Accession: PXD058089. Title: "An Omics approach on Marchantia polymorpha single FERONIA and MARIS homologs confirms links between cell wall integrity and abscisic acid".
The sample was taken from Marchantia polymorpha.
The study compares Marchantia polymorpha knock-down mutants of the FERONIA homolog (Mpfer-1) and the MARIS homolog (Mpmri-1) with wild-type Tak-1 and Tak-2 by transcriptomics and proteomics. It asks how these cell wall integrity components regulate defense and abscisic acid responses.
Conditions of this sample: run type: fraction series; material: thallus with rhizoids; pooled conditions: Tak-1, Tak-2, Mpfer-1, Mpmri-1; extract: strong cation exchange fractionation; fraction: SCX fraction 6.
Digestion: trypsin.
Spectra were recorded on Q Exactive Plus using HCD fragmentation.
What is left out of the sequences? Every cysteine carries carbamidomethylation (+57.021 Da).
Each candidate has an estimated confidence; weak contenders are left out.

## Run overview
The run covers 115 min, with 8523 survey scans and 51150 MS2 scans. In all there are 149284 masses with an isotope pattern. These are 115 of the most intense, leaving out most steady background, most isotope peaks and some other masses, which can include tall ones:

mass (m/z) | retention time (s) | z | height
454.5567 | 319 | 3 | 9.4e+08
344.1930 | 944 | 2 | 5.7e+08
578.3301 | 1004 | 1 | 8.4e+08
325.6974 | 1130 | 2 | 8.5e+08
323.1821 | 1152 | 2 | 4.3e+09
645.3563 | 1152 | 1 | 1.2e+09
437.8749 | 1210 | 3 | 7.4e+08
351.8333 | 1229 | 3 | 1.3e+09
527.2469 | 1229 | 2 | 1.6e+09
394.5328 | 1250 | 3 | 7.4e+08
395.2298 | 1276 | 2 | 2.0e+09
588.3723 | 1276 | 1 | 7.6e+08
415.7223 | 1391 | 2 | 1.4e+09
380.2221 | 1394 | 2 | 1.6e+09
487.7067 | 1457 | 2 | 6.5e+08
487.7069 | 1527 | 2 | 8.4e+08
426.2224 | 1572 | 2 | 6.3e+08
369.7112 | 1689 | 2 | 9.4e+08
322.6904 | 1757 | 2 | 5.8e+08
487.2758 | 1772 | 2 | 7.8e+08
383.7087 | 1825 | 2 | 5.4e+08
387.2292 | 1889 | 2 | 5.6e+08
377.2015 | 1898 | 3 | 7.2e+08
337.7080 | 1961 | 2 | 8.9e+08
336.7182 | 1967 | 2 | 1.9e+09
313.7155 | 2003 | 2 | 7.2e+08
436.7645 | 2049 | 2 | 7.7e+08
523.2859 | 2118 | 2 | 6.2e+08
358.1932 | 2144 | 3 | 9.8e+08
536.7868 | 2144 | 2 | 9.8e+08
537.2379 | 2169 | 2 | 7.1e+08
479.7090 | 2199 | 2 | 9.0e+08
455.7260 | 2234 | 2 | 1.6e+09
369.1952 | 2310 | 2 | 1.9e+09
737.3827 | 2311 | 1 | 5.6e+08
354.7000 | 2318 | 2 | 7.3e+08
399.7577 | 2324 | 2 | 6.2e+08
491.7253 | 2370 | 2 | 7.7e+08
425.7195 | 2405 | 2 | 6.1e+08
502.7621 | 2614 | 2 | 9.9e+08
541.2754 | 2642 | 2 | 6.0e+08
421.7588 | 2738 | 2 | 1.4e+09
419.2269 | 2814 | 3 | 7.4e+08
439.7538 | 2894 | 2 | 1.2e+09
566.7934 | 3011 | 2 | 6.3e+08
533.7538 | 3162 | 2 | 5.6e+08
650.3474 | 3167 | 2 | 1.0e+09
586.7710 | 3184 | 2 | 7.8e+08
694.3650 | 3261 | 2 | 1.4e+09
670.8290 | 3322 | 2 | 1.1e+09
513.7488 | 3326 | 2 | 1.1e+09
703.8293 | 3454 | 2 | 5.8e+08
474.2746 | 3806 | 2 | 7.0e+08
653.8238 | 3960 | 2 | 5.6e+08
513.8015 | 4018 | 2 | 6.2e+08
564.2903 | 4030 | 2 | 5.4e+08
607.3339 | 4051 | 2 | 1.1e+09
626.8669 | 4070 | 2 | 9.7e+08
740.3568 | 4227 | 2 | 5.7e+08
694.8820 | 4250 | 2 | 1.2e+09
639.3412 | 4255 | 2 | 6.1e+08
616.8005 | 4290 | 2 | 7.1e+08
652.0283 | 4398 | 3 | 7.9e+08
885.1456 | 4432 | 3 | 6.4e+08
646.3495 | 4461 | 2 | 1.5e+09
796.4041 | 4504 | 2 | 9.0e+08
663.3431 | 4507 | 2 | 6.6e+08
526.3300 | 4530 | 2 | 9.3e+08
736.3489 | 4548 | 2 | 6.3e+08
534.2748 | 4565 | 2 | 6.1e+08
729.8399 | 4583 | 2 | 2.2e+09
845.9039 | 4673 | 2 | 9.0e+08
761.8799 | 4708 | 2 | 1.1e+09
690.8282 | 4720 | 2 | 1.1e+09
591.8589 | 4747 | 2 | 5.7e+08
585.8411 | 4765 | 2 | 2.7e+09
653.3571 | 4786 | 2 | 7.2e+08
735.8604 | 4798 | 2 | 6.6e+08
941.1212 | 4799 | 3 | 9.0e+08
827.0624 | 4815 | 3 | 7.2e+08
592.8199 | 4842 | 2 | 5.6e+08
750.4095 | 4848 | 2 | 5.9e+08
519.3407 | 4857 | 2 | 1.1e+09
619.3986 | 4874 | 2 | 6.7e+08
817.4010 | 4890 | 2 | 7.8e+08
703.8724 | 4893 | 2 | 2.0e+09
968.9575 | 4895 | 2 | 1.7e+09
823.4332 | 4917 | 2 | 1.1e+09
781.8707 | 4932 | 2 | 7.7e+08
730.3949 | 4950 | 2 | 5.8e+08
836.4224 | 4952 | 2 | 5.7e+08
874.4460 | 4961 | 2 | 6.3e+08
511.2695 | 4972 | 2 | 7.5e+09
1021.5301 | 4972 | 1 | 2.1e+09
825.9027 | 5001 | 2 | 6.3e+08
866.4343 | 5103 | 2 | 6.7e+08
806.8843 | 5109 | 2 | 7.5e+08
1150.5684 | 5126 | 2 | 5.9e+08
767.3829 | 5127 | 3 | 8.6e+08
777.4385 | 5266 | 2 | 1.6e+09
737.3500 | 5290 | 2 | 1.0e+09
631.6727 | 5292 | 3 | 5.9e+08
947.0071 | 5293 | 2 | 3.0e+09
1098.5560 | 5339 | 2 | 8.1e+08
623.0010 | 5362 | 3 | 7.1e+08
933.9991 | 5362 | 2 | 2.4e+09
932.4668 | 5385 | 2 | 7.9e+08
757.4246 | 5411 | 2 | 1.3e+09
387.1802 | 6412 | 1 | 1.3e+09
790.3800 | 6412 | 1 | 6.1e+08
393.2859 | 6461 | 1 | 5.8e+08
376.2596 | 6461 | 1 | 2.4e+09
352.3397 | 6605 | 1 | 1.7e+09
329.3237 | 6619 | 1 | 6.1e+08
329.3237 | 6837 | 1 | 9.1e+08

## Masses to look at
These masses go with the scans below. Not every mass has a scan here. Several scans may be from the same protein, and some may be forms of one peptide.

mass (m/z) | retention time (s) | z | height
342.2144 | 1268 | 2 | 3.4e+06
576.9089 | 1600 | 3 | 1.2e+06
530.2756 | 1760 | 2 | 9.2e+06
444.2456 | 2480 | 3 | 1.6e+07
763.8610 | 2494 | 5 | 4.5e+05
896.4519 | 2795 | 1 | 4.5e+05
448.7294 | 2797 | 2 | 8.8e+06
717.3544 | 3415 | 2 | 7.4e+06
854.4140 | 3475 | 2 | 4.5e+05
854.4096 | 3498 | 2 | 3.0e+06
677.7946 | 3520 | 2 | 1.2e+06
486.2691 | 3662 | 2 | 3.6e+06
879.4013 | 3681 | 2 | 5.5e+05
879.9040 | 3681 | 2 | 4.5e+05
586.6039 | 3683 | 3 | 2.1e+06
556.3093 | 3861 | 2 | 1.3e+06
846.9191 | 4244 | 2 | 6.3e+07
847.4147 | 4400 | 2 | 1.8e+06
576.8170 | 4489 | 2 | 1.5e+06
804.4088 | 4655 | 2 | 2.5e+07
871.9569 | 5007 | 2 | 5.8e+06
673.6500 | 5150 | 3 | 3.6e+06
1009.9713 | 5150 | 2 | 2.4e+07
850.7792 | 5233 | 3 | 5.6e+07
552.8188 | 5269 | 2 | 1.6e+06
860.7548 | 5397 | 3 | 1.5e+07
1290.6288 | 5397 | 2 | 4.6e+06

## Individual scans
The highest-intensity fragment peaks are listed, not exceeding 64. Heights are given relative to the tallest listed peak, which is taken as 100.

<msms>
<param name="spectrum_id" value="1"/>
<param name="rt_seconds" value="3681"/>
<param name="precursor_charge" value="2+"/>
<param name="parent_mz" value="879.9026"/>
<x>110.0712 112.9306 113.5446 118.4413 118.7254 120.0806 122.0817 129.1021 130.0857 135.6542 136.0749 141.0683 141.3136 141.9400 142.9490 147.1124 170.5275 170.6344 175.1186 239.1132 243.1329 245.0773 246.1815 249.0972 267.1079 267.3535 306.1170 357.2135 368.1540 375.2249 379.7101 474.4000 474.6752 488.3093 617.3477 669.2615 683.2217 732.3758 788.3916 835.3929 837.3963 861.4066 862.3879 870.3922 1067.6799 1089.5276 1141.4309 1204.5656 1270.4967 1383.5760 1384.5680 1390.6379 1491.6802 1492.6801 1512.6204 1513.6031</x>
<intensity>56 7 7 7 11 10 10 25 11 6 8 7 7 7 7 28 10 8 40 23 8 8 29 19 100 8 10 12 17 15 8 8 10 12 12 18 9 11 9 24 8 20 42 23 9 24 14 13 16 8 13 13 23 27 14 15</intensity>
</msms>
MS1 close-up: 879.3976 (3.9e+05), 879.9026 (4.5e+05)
Leading candidate: HETWDGNSVDEIEVK with an M+1 precursor (99%)
Peak identities:
- 110.0712: Imm-H
- 129.1021: y1-H2O+
- 130.0857: y1-NH3+
- 147.1124: y1+
- 239.1132: a2+
- 243.1329: internal EI
- 245.0773: internal DE
- 246.1815: y2+
- 249.0972: b2-H2O+
- 267.1079: b2+
- 357.2135: y3-H2O+
- 368.1540: b3+
- 375.2249: y3+
- 488.3093: y4+
- 617.3477: y5+
- 669.2615: b5+
- 732.3758: y6+
- 870.3922: p-H2O++
- 1089.5276: y10+
- 1204.5656: y11+
- 1270.4967: b11+
- 1383.5760: b12+
- 1384.5680: b12+ isotope
- 1390.6379: y12+
- 1491.6802: y13+
- 1492.6801: y13+ isotope
- 1512.6204: b13+

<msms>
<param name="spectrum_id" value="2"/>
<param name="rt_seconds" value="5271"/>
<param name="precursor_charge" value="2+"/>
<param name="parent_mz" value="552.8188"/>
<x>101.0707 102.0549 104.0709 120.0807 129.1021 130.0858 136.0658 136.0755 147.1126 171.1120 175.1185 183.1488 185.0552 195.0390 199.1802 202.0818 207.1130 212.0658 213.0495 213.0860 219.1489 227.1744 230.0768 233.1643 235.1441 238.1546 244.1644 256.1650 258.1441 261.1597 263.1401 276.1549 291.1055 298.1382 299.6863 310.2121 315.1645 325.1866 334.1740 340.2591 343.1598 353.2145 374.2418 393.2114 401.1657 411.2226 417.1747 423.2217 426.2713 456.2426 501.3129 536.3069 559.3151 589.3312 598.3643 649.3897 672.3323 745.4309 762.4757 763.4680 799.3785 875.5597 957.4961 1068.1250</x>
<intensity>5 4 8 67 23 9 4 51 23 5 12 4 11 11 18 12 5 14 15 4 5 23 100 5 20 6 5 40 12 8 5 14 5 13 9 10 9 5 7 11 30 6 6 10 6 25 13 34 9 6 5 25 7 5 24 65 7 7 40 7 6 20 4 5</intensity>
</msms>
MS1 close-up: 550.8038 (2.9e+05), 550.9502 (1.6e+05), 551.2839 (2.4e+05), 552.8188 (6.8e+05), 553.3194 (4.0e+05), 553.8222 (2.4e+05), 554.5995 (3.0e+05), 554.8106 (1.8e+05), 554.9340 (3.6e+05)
Leading candidate: DNLIILFEK (99%)
Peak identities:
- 102.0549: Imm-E
- 120.0807: Imm-F
- 129.1021: y1-H2O+
- 130.0858: y1-NH3+
- 147.1126: y1+
- 199.1802: internal LI-CO
- 202.0818: a2+
- 212.0658: b2-H2O+
- 213.0495: b2-NH3+
- 227.1744: internal LI
- 230.0768: b2+
- 233.1643: internal LF-CO
- 258.1441: y2-H2O+
- 261.1597: internal LF
- 276.1549: y2+
- 315.1645: a3+
- 340.2591: internal LII
- 343.1598: b3+
- 374.2418: internal ILF
- 423.2217: y3+
- 456.2426: b4+
- 536.3069: y4+
- 649.3897: y5+
- 762.4757: y6+
- 875.5597: y7+

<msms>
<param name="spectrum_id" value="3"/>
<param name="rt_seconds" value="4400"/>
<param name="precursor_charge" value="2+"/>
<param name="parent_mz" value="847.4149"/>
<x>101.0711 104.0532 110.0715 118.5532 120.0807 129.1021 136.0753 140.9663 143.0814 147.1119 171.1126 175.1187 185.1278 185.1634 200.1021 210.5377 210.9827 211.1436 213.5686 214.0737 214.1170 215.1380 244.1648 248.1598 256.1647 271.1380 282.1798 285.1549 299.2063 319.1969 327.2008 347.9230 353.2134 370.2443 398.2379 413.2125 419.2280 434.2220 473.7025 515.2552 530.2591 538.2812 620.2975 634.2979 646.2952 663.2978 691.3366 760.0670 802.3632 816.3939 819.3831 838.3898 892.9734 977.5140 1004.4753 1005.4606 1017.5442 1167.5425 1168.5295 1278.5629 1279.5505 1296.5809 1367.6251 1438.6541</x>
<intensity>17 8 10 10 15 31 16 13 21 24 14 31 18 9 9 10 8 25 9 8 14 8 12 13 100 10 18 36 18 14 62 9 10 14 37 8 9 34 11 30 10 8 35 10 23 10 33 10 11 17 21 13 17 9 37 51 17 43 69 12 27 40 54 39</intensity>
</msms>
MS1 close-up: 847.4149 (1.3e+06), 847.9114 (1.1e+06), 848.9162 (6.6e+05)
Leading candidate: AALAAQYGQ(+0.98)QAWDATK (70%) / AALAAQ(+0.98)YGQQAWDATK (20%) / AALAAQYGQQ(+0.98)AWDATK (5%)
These differ only in where the modification sits.
Peak identities, assuming the first:
- 101.0711: Imm-Q
- 129.1021: y1-H2O+
- 136.0753: Imm-Y
- 143.0814: b2+
- 147.1119: y1+
- 185.1278: internal AL
- 200.1021: internal AQ
- 248.1598: y2+
- 256.1647: b3+
- 271.1380: internal AAQ
- 299.2063: a4+
- 319.1969: y3+
- 327.2008: b4+
- 370.2443: a5+
- 398.2379: b5+
- 434.2220: y4+
- 620.2975: y5+
- 691.3366: y6+
- 802.3632: y7-NH3+
- 1005.4606: y9+
- 1168.5295: y10+
- 1278.5629: y11-H2O+
- 1279.5505: y11-NH3+
- 1296.5809: y11+
- 1367.6251: y12+
- 1438.6541: y13+

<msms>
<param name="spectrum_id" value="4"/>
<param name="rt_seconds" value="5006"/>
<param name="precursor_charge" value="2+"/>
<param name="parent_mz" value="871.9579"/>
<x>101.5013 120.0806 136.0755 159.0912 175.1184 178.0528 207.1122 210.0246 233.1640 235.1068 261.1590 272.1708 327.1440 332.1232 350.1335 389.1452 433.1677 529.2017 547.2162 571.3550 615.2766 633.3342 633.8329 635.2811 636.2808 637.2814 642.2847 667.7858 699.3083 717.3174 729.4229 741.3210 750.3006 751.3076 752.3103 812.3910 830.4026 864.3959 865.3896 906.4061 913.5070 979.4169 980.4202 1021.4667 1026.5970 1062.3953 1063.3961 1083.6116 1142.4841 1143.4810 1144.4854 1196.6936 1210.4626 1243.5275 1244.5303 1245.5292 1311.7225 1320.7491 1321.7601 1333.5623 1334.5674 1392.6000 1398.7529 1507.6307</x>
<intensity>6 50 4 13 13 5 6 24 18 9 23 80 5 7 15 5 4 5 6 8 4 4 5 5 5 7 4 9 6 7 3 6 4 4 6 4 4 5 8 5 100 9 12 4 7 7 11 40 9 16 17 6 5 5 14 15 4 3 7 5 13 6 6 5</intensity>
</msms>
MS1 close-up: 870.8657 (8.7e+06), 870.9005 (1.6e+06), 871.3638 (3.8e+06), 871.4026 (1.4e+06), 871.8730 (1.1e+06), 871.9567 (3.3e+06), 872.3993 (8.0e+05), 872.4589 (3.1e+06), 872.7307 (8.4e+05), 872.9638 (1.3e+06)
Leading candidate: ASWSDIGLPSGTPVTVR (99%)
Peak identities:
- 159.0912: Imm-W
- 175.1184: y1+
- 327.1440: b3-H2O+
- 389.1452: internal WSD
- 529.2017: b5-H2O+
- 547.2162: b5+
- 571.3550: y5+
- 642.2847: b6-H2O+
- 699.3083: b7-H2O+
- 717.3174: b7+
- 729.4229: y7+
- 812.3910: b8-H2O+
- 830.4026: b8+
- 913.5070: y9+
- 1026.5970: y10+
- 1083.6116: y11+
- 1196.6936: y12+
- 1311.7225: y13+
- 1398.7529: y14+

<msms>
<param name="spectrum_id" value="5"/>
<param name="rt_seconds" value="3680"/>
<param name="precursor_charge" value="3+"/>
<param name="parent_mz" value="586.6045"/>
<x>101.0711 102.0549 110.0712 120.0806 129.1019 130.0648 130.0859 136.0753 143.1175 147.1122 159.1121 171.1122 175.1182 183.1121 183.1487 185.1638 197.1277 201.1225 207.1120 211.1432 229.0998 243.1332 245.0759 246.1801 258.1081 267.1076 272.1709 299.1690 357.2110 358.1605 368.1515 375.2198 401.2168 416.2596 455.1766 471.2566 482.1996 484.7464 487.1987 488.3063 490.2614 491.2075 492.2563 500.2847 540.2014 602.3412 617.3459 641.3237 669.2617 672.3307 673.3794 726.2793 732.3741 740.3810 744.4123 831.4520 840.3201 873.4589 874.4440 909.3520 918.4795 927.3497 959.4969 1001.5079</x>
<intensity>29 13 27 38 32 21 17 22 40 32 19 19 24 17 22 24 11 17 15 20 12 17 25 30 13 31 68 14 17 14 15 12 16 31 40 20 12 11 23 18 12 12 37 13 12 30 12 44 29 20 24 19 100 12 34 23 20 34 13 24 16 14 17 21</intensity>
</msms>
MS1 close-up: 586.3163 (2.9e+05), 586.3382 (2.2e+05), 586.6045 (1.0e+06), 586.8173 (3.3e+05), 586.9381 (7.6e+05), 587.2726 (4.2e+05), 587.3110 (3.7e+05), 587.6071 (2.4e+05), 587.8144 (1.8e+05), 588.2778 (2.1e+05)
Leading candidate: HETWDGNSVDEIEVK (99%)
Peak identities:
- 102.0549: Imm-E
- 110.0712: Imm-H
- 129.1019: y1-H2O+
- 130.0859: y1-NH3+
- 147.1122: y1+
- 246.1801: y2+
- 267.1076: b2+
- 357.2110: y3-H2O+
- 358.1605: internal DEI
- 368.1515: b3+
- 375.2198: y3+
- 455.1766: b8-H2O++
- 487.1987: internal DEIE
- 488.3063: y4+
- 617.3459: y5+
- 669.2617: b5+
- 726.2793: b6+
- 732.3741: y6+
- 831.4520: y7+
- 840.3201: b7+
- 909.3520: b8-H2O+
- 918.4795: y8+
- 927.3497: b8+

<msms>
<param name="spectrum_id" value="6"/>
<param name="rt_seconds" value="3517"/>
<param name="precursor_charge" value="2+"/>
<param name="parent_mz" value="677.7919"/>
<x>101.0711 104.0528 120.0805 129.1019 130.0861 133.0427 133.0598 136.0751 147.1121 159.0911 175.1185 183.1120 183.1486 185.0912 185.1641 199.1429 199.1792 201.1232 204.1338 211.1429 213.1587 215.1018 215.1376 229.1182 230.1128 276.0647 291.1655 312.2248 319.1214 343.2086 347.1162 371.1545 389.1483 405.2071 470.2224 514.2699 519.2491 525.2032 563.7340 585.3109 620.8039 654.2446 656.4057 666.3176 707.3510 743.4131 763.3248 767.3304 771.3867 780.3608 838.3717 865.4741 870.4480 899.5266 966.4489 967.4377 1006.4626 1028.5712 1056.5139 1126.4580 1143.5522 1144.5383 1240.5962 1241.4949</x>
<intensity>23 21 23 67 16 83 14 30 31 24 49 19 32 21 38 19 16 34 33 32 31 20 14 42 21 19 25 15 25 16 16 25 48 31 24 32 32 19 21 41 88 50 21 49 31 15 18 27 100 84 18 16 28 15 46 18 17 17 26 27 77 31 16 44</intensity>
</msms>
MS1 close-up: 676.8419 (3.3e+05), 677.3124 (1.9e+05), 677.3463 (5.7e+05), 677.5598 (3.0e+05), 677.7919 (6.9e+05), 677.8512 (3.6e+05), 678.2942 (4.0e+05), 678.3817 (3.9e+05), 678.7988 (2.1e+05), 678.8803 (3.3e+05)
Leading candidate: IDCWNFNNSGK (90%)
Peak identities:
- 120.0805: Imm-F
- 129.1019: y1-H2O+
- 130.0861: y1-NH3+
- 133.0427: Imm-C(cam)
- 147.1121: y1+
- 159.0911: Imm-W
- 201.1232: a2+
- 204.1338: y2+
- 229.1182: b2+
- 291.1655: y3+
- 389.1483: b3+
- 405.2071: y4+
- 519.2491: y5+
- 563.7340: y9++
- 666.3176: y6+
- 763.3248: y7-NH3+
- 780.3608: y7+
- 966.4489: y8+
- 1126.4580: y9+
- 1241.4949: y10+
Likely co-fragmented peptide: IPSGEVWAGNPAR (2+), giving y1+ 175.1185, b2+ 211.1429, y3+ 343.2086, y5+ 514.2699, y6+ 585.3109, y7+ 771.3867, y8+ 870.4480, y10+ 1056.5139, y11+ 1143.5522, y12+ 1240.5962

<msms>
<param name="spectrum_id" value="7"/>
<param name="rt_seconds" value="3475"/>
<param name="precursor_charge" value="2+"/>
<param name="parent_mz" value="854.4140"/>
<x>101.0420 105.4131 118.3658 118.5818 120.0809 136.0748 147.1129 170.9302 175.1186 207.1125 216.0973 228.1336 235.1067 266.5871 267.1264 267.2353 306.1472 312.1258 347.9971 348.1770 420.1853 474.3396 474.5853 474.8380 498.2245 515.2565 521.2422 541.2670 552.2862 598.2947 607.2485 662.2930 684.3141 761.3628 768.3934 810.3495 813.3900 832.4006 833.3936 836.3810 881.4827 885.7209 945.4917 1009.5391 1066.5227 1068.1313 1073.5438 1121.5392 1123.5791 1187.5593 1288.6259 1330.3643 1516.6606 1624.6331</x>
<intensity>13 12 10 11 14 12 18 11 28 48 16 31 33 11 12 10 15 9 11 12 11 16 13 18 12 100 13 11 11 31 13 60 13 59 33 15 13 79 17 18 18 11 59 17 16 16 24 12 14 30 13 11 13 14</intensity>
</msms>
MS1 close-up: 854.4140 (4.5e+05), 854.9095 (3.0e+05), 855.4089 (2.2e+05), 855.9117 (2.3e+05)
Leading candidate: SFANTNQLAVM(+15.99)PQDR (99%)
Peak identities:
- 120.0809: Imm-F
- 175.1186: y1+
- 207.1125: a2+
- 216.0973: internal NT
- 235.1067: b2+
- 306.1472: b3+
- 420.1853: b4+
- 498.2245: y4-NH3+
- 515.2565: y4+
- 521.2422: b5+
- 598.2947: y5-CH4SO+
- 662.2930: y5+
- 761.3628: y6+
- 832.4006: y7+
- 881.4827: y8-CH4SO+
- 945.4917: y8+
- 1009.5391: y9-CH4SO+
- 1073.5438: y9+
- 1288.6259: y11+
- 1516.6606: b14-NH3+

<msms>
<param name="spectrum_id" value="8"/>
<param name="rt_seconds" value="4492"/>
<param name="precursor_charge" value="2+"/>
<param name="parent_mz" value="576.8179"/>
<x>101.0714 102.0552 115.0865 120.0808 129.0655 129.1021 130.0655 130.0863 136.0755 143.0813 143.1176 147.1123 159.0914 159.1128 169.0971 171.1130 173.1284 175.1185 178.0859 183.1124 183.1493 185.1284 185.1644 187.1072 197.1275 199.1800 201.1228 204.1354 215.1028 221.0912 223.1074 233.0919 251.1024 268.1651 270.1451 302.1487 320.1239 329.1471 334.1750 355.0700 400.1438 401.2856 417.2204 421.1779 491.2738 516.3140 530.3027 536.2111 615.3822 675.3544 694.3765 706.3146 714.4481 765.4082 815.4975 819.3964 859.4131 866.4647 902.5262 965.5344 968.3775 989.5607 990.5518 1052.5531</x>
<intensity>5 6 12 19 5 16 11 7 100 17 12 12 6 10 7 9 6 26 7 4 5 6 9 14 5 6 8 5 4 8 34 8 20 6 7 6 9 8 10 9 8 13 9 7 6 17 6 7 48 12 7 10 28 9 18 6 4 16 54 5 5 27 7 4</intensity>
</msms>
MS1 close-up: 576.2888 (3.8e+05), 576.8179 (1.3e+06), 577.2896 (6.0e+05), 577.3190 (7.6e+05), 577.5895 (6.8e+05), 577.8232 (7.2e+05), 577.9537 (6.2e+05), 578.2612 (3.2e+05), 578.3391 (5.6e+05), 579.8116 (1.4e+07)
Leading candidate: YSSTVVDLIR (99%)
Peak identities:
- 136.0755: Imm-Y
- 173.1284: internal TV-CO
- 175.1185: y1+
- 183.1124: internal TV-H2O
- 187.1072: internal VD-CO
- 201.1228: internal TV
- 215.1028: internal VD
- 223.1074: a2+
- 233.0919: b2-H2O+
- 251.1024: b2+
- 320.1239: b3-H2O+
- 401.2856: y3+
- 516.3140: y4+
- 615.3822: y5+
- 714.4481: y6+
- 815.4975: y7+
- 902.5262: y8+
- 989.5607: y9+

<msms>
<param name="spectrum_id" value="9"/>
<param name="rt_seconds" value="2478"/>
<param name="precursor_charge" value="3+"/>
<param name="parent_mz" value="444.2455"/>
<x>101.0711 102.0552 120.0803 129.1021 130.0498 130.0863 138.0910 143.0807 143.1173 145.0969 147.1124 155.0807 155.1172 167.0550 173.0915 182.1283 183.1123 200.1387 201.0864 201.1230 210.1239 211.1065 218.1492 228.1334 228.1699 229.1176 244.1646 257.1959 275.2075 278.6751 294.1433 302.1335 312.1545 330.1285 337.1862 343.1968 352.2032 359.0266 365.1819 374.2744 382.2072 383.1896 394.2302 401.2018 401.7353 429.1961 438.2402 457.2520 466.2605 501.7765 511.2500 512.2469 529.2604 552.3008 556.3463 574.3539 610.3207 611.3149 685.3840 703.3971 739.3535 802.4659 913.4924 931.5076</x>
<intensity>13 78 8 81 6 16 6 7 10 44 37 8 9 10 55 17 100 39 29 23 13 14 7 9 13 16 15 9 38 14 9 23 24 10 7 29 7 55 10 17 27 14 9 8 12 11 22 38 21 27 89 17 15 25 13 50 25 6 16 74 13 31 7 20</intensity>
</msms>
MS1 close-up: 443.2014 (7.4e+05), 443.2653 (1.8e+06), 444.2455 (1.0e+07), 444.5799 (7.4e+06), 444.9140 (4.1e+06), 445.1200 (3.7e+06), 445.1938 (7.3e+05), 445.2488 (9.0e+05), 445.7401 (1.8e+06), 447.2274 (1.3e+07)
Leading candidate: QVTAEVEEAVKK (99%)
Peak identities:
- 101.0711: a1+
- 102.0552: Imm-E
- 129.1021: y1-H2O+
- 130.0863: y1-NH3+
- 145.0969: internal TA-CO
- 147.1124: y1+
- 155.0807: internal TA-H2O
- 173.0915: internal TA
- 183.1123: internal VT-H2O
- 200.1387: a2+
- 201.0864: internal AE
- 201.1230: internal VT
- 210.1239: b2-H2O+
- 211.1065: b2-NH3+
- 228.1334: b2+
- 228.1699: internal VK
- 229.1176: internal EV
- 257.1959: y2-H2O+
- 275.2075: y2+
- 278.6751: y5-H2O++
- 302.1335: internal TAE
- 312.1545: b3-NH3+
- 330.1285: internal EEA
- 343.1968: y6-H2O++
- 352.2032: y6++
- 374.2744: y3+
- 382.2072: b4-H2O+
- 383.1896: b4-NH3+
- 401.2018: internal VTAE
- 401.7353: y7++
- 429.1961: internal AEVE
- 438.2402: p-H2O+++
- 457.2520: y8-H2O++
- 466.2605: y8++
- 501.7765: y9++
- 511.2500: b5-H2O+
- 529.2604: b5+
- 552.3008: y10++
- 556.3463: y5-H2O+
- 574.3539: y5+
- 610.3207: b6-H2O+
- 685.3840: y6-H2O+
- 703.3971: y6+
- 739.3535: b7-H2O+
- 802.4659: y7+
- 913.4924: y8-H2O+
- 931.5076: y8+

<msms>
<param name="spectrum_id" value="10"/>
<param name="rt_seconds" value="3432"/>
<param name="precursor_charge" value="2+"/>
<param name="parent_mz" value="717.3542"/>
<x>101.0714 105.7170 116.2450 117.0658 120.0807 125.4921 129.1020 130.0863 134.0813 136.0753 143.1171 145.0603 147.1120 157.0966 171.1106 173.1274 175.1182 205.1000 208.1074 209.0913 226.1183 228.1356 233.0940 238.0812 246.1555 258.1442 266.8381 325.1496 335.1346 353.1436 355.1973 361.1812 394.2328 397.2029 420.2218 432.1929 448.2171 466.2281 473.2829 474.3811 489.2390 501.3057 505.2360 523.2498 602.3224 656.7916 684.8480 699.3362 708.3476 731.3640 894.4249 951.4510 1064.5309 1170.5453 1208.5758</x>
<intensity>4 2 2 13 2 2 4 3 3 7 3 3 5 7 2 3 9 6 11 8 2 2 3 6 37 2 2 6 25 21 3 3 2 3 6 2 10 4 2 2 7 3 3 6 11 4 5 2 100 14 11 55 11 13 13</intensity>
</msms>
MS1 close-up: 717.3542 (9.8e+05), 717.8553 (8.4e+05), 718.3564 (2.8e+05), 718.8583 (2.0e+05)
Leading candidate: QPGSLGYEIQDAR (99%)
Peak identities:
- 101.0714: a1+
- 117.0658: internal GS-CO
- 136.0753: Imm-Y
- 143.1171: internal LG-CO
- 145.0603: internal GS
- 171.1106: internal LG
- 175.1182: y1+
- 208.1074: b2-H2O+
- 209.0913: b2-NH3+
- 226.1183: b2+
- 246.1555: y2+
- 258.1442: internal GSL
- 353.1436: b4-NH3+
- 355.1973: internal PGSL
- 361.1812: y3+
- 466.2281: b5-NH3+
- 489.2390: y4+
- 523.2498: b6-NH3+
- 602.3224: y5+
- 708.3476: p-H2O++
- 731.3640: y6+
- 894.4249: y7+
- 951.4510: y8+
- 1064.5309: y9+
- 1170.5453: b11-H2O+
- 1208.5758: y11+

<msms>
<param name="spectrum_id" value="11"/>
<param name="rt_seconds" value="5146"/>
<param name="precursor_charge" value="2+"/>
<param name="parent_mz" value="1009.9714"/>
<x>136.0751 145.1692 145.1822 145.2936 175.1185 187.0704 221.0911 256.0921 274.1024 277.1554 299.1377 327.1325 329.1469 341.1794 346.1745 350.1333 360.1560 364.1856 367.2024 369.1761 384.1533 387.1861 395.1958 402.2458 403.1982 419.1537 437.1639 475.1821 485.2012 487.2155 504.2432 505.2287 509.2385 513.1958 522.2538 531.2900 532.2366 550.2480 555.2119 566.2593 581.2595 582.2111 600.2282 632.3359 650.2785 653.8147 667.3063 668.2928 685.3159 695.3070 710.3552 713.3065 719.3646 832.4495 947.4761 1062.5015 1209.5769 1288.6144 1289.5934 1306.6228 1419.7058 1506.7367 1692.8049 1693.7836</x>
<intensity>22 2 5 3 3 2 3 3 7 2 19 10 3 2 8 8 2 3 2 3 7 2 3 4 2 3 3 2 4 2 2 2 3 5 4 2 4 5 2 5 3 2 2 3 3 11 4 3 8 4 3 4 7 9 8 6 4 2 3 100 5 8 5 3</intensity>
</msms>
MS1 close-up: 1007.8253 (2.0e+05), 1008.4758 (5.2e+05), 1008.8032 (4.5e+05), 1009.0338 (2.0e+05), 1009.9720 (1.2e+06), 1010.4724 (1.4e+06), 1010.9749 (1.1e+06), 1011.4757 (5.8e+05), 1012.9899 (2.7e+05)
Leading candidate: YYGESLPFDDLSTENLR (99%)
Peak identities:
- 136.0751: Imm-Y
- 175.1185: y1+
- 187.0704: internal GE
- 221.0911: internal YG
- 256.0921: internal GES-H2O
- 274.1024: internal GES
- 299.1377: a2+
- 327.1325: b2+
- 350.1333: internal YGE
- 360.1560: internal PFD
- 384.1533: b3+
- 387.1861: internal GESL
- 402.2458: y3+
- 437.1639: internal YGES
- 475.1821: internal PFDD
- 485.2012: a4+
- 513.1958: b4+
- 531.2900: y4+
- 600.2282: b5+
- 632.3359: y5+
- 653.8147: y11++
- 685.3159: a6+
- 695.3070: b6-H2O+
- 710.3552: y12++
- 713.3065: b6+
- 719.3646: y6+
- 832.4495: y7+
- 947.4761: y8+
- 1062.5015: y9+
- 1209.5769: y10+
- 1288.6144: y11-H2O+
- 1289.5934: y11-NH3+
- 1306.6228: y11+
- 1419.7058: y12+
- 1506.7367: y13+
- 1692.8049: y15+

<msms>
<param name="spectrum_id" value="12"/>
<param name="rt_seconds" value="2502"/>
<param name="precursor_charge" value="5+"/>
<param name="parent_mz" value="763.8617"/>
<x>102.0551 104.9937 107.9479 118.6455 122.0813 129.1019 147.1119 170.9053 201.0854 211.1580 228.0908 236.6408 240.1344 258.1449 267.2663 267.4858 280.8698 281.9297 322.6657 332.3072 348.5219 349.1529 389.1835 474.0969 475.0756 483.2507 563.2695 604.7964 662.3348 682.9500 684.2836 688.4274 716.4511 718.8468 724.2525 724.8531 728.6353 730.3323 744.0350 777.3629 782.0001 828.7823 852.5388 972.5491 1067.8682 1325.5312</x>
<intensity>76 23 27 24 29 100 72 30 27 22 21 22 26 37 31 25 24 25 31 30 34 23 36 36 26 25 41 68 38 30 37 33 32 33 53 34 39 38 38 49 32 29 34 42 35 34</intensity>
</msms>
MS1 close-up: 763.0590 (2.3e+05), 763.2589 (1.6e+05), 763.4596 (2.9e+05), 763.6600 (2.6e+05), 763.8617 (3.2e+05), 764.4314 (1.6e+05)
Leading candidate: no confident match

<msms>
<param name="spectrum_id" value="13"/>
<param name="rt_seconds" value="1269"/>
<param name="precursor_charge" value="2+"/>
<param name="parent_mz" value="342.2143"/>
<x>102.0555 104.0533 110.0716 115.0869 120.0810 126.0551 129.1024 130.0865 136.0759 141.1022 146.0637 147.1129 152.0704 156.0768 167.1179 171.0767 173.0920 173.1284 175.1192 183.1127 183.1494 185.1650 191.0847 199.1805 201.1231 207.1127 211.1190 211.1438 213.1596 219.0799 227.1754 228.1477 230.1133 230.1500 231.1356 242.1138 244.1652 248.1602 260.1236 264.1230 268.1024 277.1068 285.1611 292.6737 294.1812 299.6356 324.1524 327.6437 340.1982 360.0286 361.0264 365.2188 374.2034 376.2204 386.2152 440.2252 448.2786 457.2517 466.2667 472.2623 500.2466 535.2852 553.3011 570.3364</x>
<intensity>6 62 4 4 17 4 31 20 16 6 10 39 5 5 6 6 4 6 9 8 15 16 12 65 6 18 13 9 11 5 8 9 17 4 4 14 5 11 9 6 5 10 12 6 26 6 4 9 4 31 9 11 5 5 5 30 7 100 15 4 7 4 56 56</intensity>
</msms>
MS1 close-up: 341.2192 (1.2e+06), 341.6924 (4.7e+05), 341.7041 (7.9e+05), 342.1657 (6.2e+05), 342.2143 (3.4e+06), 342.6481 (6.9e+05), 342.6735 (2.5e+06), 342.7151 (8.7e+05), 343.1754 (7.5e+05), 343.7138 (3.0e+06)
Leading candidate: no confident match

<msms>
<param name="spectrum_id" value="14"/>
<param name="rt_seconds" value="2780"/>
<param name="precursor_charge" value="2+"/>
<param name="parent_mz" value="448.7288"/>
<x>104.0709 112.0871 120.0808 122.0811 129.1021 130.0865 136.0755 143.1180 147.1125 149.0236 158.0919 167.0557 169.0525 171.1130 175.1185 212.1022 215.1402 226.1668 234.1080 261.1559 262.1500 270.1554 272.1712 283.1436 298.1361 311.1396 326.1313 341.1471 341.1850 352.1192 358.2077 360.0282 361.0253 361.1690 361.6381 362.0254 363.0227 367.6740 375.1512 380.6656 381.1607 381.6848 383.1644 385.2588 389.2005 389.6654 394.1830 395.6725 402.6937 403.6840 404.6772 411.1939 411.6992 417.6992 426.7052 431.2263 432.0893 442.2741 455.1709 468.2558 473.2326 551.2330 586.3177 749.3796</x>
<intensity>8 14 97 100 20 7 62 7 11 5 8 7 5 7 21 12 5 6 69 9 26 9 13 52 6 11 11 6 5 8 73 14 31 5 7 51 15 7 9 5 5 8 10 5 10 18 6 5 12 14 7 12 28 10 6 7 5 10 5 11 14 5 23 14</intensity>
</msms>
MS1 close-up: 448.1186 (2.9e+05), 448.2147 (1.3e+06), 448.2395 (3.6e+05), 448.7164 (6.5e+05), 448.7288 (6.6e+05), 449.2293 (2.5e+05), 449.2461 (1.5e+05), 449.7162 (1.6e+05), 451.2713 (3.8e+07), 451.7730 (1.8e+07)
Leading candidate: FYIDPNK (99%)
Peak identities:
- 120.0808: Imm-F
- 129.1021: y1-H2O+
- 130.0865: y1-NH3+
- 136.0755: Imm-Y
- 147.1125: y1+
- 261.1559: y2+
- 283.1436: a2+
- 311.1396: b2+
- 341.1850: y3-NH3+
- 358.2077: y3+
- 473.2326: y4+
- 586.3177: y5+
- 749.3796: y6+

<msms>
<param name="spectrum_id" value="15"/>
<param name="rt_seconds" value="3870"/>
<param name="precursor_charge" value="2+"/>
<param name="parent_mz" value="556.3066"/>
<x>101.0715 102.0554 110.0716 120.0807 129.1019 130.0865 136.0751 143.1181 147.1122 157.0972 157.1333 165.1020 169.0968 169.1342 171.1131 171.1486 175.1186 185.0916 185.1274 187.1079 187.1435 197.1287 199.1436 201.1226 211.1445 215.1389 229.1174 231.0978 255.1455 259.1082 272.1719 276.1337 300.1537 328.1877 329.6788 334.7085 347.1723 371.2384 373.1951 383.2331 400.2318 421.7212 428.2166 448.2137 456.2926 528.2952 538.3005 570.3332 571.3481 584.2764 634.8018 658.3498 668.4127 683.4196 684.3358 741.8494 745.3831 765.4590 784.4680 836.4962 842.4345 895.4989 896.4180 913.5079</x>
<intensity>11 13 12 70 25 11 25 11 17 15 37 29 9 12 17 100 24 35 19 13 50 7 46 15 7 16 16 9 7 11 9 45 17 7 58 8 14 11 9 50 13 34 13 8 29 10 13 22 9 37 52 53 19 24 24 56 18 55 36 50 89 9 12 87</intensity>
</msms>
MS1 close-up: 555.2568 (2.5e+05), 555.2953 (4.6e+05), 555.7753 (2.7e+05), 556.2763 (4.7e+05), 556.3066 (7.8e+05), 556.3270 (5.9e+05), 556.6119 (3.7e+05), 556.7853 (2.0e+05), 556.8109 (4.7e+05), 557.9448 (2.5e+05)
Leading candidate: LGVPSPLSEGR (80%)
Peak identities:
- 102.0554: Imm-E
- 143.1181: a2+
- 171.1131: b2+
- 175.1186: y1+
- 329.6788: y6++
- 373.1951: y7++
- 421.7212: y8++
- 448.2137: y4+
- 658.3498: y6+
- 745.3831: y7+
- 842.4345: y8+
Likely co-fragmented peptide: VVETLNPLAR (2+), giving b2+ 199.1436, b3+ 328.1877, y4+ 456.2926, y5+ 570.3332, y6+ 683.4196, y7+ 784.4680, y8+ 913.5079

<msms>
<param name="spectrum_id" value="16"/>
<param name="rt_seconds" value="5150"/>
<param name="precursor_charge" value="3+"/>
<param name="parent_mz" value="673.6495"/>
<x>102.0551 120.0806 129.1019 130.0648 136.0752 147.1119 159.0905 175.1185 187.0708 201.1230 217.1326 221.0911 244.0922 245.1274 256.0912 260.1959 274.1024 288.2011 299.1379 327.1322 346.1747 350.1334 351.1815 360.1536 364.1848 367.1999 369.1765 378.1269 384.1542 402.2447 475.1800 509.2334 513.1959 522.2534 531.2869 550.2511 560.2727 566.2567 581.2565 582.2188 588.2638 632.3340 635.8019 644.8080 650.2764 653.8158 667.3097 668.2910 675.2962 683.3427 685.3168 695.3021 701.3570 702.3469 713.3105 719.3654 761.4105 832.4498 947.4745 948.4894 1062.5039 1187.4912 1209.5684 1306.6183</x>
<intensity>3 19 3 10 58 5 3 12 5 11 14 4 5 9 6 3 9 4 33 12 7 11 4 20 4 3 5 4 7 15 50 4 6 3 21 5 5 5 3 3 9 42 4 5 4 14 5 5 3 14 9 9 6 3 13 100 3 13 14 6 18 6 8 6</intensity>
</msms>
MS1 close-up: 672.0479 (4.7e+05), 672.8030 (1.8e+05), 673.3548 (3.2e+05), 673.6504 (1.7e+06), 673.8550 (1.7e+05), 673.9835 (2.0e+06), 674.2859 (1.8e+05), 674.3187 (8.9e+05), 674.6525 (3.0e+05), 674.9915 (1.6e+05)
Same neutral mass as scan 11, at another charge and at about the same time. The peaks in common include that scan's y5+, y6+, y7+, y8+, y9+, y10+, y11+ and y11++.
Leading candidate: YYGESLPFDDLSTENLR (99%)
Peak identities:
- 102.0551: Imm-E
- 120.0806: Imm-F
- 136.0752: Imm-Y
- 175.1185: y1+
- 187.0708: internal GE
- 201.1230: internal SL
- 217.1326: internal PF-CO
- 221.0911: internal YG
- 244.0922: internal EN
- 245.1274: internal PF
- 256.0912: internal GES-H2O
- 274.1024: internal GES
- 288.2011: y2+
- 299.1379: a2+
- 327.1322: b2+
- 350.1334: internal YGE
- 351.1815: y6-H2O++
- 360.1536: internal PFD
- 378.1269: internal FDD
- 384.1542: b3+
- 402.2447: y3+
- 475.1800: internal PFDD
- 513.1959: b4+
- 531.2869: y4+
- 582.2188: b5-H2O+
- 588.2638: internal PFDDL
- 632.3340: y5+
- 644.8080: y11-H2O++
- 653.8158: y11++
- 675.2962: internal PFDDLS
- 685.3168: a6+
- 695.3021: b6-H2O+
- 701.3570: y6-H2O+
- 713.3105: b6+
- 719.3654: y6+
- 832.4498: y7+
- 947.4745: y8+
- 1062.5039: y9+
- 1187.4912: b10+
- 1209.5684: y10+
- 1306.6183: y11+

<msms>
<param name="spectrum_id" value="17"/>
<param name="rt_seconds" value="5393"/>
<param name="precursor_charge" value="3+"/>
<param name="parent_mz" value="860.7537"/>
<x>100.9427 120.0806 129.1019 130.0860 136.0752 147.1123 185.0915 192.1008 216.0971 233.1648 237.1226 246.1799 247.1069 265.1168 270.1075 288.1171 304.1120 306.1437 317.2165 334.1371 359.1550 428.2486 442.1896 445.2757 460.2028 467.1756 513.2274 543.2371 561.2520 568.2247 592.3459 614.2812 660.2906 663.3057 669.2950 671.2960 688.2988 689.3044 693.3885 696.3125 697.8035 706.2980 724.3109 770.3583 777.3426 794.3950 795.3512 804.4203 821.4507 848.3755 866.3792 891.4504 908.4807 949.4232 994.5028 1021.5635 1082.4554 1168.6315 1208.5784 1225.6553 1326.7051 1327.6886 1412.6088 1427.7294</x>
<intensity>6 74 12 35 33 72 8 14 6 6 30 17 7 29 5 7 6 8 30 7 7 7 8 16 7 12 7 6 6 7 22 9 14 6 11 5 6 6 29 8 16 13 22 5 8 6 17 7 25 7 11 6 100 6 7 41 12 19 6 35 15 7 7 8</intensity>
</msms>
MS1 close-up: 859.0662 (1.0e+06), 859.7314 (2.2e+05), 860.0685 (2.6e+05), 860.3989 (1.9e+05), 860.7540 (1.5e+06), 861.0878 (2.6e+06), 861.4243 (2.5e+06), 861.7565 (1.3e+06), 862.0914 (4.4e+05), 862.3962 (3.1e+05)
Leading candidate: YTSDTGVAATDATTGFLSQTFQAVK (99%)
Peak identities:
- 120.0806: Imm-F
- 129.1019: y1-H2O+
- 130.0860: y1-NH3+
- 136.0752: Imm-Y
- 147.1123: y1+
- 216.0971: internal SQ
- 237.1226: a2+
- 246.1799: y2+
- 247.1069: b2-H2O+
- 265.1168: b2+
- 270.1075: internal ATD-H2O
- 288.1171: internal ATD
- 304.1120: internal TSD
- 306.1437: internal TGF
- 317.2165: y3+
- 334.1371: b3-H2O+
- 359.1550: internal AATD
- 428.2486: y4-NH3+
- 445.2757: y4+
- 467.1756: b4+
- 568.2247: b5+
- 592.3459: y5+
- 693.3885: y6+
- 696.3125: a7+
- 706.2980: b7-H2O+
- 724.3109: b7+
- 777.3426: b8-H2O+
- 795.3512: b8+
- 804.4203: y7-NH3+
- 821.4507: y7+
- 848.3755: b9-H2O+
- 866.3792: b9+
- 891.4504: y8-NH3+
- 908.4807: y8+
- 949.4232: b10-H2O+
- 1021.5635: y9+
- 1082.4554: b11+
- 1168.6315: y10+
- 1225.6553: y11+
- 1326.7051: y12+
- 1412.6088: b15+
- 1427.7294: y13+

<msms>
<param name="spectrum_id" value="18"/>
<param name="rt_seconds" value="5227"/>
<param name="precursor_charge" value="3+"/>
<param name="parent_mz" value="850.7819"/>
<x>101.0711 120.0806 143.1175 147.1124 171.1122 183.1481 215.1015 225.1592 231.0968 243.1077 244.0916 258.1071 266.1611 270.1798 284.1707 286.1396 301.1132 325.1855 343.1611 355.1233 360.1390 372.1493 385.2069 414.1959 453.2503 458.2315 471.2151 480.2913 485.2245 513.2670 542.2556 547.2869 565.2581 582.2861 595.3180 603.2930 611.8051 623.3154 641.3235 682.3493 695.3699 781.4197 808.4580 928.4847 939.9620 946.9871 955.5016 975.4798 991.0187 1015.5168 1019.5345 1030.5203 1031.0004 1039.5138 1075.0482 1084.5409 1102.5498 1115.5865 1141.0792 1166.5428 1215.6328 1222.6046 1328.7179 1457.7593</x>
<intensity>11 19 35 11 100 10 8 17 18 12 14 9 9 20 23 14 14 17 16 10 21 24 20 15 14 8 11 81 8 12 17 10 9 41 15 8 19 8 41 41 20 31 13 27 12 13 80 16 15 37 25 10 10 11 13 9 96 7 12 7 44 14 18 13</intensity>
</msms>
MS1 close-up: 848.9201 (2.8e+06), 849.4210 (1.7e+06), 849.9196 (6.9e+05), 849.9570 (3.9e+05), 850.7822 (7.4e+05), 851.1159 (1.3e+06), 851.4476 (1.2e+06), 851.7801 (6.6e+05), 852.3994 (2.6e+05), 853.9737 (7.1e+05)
Leading candidate: no reliable match

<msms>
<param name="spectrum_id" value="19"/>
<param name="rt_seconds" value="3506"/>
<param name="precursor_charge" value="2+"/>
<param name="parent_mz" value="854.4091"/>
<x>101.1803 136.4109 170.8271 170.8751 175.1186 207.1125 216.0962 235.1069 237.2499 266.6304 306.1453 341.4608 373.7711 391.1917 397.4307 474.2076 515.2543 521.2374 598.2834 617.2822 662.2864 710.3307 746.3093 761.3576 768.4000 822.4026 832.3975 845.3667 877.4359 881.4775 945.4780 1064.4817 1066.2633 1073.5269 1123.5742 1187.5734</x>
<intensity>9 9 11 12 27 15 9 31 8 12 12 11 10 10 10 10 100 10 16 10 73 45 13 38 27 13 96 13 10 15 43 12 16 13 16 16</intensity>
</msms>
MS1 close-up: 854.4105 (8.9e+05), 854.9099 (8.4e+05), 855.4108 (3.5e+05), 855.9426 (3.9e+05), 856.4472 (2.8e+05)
The same precursor as scan 7. Shared peaks include that scan's b5+, y1+, y4+, y5+, y6+, y7+, y8+ and y9+.
Leading candidate: SFANTNQLAVM(+15.99)PQDR (99%)
Peak identities:
- 175.1186: y1+
- 207.1125: a2+
- 216.0962: internal NT
- 235.1069: b2+
- 306.1453: b3+
- 515.2543: y4+
- 521.2374: b5+
- 662.2864: y5+
- 746.3093: b7-NH3+
- 761.3576: y6+
- 768.4000: y7-CH4SO+
- 822.4026: p-CH4SO++
- 832.3975: y7+
- 881.4775: y8-CH4SO+
- 945.4780: y8+
- 1073.5269: y9+
- 1123.5742: y10-CH4SO+
- 1187.5734: y10+

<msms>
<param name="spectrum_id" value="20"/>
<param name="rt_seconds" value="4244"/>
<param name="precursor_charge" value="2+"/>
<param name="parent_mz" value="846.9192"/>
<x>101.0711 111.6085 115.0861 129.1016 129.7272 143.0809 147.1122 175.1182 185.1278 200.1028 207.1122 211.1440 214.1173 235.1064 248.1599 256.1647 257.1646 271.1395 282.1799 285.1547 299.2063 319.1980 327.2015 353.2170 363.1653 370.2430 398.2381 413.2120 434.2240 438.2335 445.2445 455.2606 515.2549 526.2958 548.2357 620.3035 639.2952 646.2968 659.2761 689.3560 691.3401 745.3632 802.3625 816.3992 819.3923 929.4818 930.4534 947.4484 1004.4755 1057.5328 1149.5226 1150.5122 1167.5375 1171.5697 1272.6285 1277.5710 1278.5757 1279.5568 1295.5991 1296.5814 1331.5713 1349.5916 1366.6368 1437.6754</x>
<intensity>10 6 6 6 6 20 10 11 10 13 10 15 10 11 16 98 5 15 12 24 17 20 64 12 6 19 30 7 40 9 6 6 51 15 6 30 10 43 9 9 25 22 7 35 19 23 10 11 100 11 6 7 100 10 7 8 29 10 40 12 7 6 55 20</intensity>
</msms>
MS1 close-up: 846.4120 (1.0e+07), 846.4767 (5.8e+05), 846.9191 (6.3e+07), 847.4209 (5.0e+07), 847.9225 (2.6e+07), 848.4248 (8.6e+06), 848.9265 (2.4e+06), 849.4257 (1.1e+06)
Leading candidate: AALAAQYGQQAWDATK (99%)
Peak identities:
- 101.0711: Imm-Q
- 115.0861: a2+
- 129.1016: y1-H2O+
- 143.0809: b2+
- 147.1122: y1+
- 185.1278: internal AL
- 200.1028: internal AQ
- 248.1599: y2+
- 256.1647: b3+
- 271.1395: internal AAQ
- 299.2063: a4+
- 319.1980: y3+
- 327.2015: b4+
- 363.1653: internal AQY
- 370.2430: a5+
- 398.2381: b5+
- 434.2240: y4+
- 526.2958: b6+
- 620.3035: y5+
- 639.2952: y11-H2O++
- 689.3560: b7+
- 691.3401: y6+
- 802.3625: y7-NH3+
- 819.3923: y7+
- 947.4484: y8+
- 1004.4755: y9+
- 1149.5226: y10-H2O+
- 1150.5122: y10-NH3+
- 1167.5375: y10+
- 1278.5757: y11-NH3+
- 1295.5991: y11+
- 1349.5916: y12-NH3+
- 1366.6368: y12+
- 1437.6754: y13+

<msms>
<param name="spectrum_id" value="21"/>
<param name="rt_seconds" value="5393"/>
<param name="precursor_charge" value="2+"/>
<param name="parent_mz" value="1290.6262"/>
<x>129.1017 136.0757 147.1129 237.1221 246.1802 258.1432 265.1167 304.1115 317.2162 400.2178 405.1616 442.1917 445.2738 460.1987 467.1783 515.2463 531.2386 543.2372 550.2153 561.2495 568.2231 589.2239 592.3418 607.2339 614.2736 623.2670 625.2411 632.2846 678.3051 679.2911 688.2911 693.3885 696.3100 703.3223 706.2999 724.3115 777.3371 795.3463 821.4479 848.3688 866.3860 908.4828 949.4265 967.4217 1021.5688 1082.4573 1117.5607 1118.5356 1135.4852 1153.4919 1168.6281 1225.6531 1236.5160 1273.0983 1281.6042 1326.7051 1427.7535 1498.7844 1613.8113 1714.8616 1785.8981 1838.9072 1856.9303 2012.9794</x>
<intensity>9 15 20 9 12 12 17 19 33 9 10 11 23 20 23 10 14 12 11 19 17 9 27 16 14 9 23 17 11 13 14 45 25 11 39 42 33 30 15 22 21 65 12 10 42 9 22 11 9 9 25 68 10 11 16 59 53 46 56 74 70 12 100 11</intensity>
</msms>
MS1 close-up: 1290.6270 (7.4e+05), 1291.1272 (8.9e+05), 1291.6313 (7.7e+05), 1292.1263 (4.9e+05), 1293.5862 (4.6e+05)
Same neutral mass as scan 17, at another charge and at about the same time. Recurring here: that scan's y6+, y7+, y8+, y9+, y10+, y11+, y12+ and y13+.
Leading candidate: YTSDTGVAATDATTGFLSQTFQAVK (99%)
Peak identities:
- 129.1017: y1-H2O+
- 136.0757: Imm-Y
- 147.1129: y1+
- 237.1221: a2+
- 246.1802: y2+
- 258.1432: internal TGV
- 265.1167: b2+
- 304.1115: internal TSD
- 317.2162: y3+
- 405.1616: internal TSDT
- 445.2738: y4+
- 467.1783: b4+
- 550.2153: b5-H2O+
- 568.2231: b5+
- 592.3418: y5+
- 607.2339: b6-H2O+
- 625.2411: b6+
- 693.3885: y6+
- 706.2999: b7-H2O+
- 724.3115: b7+
- 777.3371: b8-H2O+
- 795.3463: b8+
- 821.4479: y7+
- 848.3688: b9-H2O+
- 866.3860: b9+
- 908.4828: y8+
- 949.4265: b10-H2O+
- 967.4217: b10+
- 1021.5688: y9+
- 1082.4573: b11+
- 1135.4852: b12-H2O+
- 1153.4919: b12+
- 1168.6281: y10+
- 1225.6531: y11+
- 1236.5160: b13-H2O+
- 1281.6042: p-H2O++
- 1326.7051: y12+
- 1427.7535: y13+
- 1498.7844: y14+
- 1613.8113: y15+
- 1714.8616: y16+
- 1785.8981: y17+
- 1838.9072: y18-H2O+
- 1856.9303: y18+

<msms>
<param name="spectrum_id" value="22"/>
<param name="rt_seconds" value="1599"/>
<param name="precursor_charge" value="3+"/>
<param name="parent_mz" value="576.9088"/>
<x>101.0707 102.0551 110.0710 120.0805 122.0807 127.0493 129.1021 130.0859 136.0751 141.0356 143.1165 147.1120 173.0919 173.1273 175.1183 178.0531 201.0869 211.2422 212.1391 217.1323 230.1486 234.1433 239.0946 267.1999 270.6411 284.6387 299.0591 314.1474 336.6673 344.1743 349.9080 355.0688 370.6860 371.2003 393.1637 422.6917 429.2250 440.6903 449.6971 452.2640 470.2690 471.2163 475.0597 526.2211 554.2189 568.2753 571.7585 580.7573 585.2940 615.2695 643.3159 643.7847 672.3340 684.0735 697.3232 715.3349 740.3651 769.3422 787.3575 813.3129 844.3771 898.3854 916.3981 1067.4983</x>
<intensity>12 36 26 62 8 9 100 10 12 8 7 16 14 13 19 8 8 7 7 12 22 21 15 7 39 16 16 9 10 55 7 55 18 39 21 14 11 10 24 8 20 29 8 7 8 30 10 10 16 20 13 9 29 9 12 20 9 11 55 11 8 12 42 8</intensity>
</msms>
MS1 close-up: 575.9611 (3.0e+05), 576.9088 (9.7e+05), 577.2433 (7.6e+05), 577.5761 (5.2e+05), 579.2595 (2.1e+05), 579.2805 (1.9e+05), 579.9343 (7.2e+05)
Leading candidate: no reliable match

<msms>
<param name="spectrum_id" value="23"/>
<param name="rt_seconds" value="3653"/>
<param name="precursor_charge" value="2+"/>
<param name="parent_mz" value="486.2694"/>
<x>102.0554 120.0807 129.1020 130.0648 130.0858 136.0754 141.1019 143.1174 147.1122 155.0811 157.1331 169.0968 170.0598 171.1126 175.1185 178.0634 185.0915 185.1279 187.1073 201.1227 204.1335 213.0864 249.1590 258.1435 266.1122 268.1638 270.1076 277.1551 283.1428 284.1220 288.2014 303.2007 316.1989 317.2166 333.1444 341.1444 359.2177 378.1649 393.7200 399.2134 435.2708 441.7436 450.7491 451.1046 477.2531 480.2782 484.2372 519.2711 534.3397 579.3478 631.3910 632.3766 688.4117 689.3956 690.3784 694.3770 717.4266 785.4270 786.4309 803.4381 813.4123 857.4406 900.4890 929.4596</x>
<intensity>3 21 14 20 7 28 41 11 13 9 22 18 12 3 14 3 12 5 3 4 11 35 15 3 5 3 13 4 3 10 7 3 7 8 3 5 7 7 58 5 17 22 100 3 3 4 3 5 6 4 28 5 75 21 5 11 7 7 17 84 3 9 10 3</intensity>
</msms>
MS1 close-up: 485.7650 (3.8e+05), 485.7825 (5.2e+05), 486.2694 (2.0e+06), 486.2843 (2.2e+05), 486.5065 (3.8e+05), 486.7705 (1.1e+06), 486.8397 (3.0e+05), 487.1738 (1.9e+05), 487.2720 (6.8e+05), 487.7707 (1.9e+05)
Leading candidate: APDGPVFLR (99%)
Peak identities:
- 120.0807: Imm-F
- 141.1019: a2+
- 155.0811: internal GP
- 169.0968: b2+
- 175.1185: y1+
- 185.0915: internal PD-CO
- 213.0864: internal PD
- 266.1122: b3-H2O+
- 270.1076: internal PDG
- 284.1220: b3+
- 288.2014: y2+
- 316.1989: y5++
- 341.1444: b4+
- 435.2708: y3+
- 441.7436: y8-H2O++
- 450.7491: y8++
- 534.3397: y4+
- 631.3910: y5+
- 688.4117: y6+
- 785.4270: y7-H2O+
- 803.4381: y7+
- 900.4890: y8+

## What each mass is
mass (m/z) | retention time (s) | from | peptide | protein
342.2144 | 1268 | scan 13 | unknown | -
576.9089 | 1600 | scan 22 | unknown | -
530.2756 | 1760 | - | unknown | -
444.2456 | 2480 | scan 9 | QVTAEVEEAVKK | Serine protease EDA2 (A0A176WHN4)
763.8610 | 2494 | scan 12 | unknown | -
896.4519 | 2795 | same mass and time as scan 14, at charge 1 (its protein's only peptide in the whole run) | FYIDPNK | H/ACA ribonucleoprotein complex subunit (A0A176VVS4) (rests on one peptide)
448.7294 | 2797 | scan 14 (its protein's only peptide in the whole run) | FYIDPNK | H/ACA ribonucleoprotein complex subunit (A0A176VVS4) (rests on one peptide)
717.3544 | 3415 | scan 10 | QPGSLGYEIQDAR | Alpha-galactosidase (A0A176WG39)
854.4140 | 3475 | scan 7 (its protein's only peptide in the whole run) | SFANTNQLAVM(+15.99)PQDR | PsbP C-terminal domain-containing protein (A0A176W5A0) (rests on one peptide)
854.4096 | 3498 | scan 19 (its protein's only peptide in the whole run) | SFANTNQLAVM(+15.99)PQDR | PsbP C-terminal domain-containing protein (A0A176W5A0) (rests on one peptide)
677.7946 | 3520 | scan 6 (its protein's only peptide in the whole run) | IDCWNFNNSGK | C2 domain-containing protein (A0A176W2E8) (rests on one peptide)
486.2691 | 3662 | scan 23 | APDGPVFLR | Serine protease EDA2 (A0A176WHN4)
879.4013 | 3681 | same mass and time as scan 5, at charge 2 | HETWDGNSVDEIEVK | Alpha-galactosidase (A0A176WG39)
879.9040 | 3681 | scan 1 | HETWDGNSVDEIEVK with an M+1 precursor | Alpha-galactosidase (A0A176WG39)
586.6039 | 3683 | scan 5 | HETWDGNSVDEIEVK | Alpha-galactosidase (A0A176WG39)
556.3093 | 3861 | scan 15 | LGVPSPLSEGR (uncertain) | non-specific serine/threonine protein kinase (A0AAF6AXB7), if the peptide is right
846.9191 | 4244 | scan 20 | AALAAQYGQQAWDATK | Uncharacterized protein (A0A176WJ48)
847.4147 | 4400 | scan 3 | AALAAQYGQ(+0.98)QAWDATK (site uncertain) | Uncharacterized protein (A0A176WJ48)
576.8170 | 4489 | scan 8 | YSSTVVDLIR | non-specific serine/threonine protein kinase (A0AAF6AXB7)
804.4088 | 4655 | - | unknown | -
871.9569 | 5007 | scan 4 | ASWSDIGLPSGTPVTVR | Alpha-galactosidase (A0A176WG39)
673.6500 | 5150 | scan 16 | YYGESLPFDDLSTENLR | Serine protease EDA2 (A0A176WHN4)
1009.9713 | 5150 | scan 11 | YYGESLPFDDLSTENLR | Serine protease EDA2 (A0A176WHN4)
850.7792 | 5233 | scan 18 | unknown | -
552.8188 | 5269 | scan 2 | DNLIILFEK | DNA/RNA-binding domain-containing protein (A0A176W884)
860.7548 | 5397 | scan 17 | YTSDTGVAATDATTGFLSQTFQAVK | Uncharacterized protein (A0A176WJ48)
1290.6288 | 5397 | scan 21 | YTSDTGVAATDATTGFLSQTFQAVK | Uncharacterized protein (A0A176WJ48)

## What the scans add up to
- Scans 1, 4, 5 and 10: 3 peptides of Alpha-galactosidase (AXG93_1793s1220, A0A176WG39). These scans cover residues 251-263, 467-483 and 488-502 of its 525 residues.
- Scans 3, 17, 20 and 21: 2 peptides of Uncharacterized protein (AXG93_1793s1280, A0A176WJ48). These scans cover residues 55-70 and 112-136 of its 156 residues.
- Scans 9, 11, 16 and 23: 3 peptides of Serine protease EDA2 (AXG93_685s1100, A0A176WHN4). These scans cover residues 106-114, 147-163 and 258-269 of its 513 residues.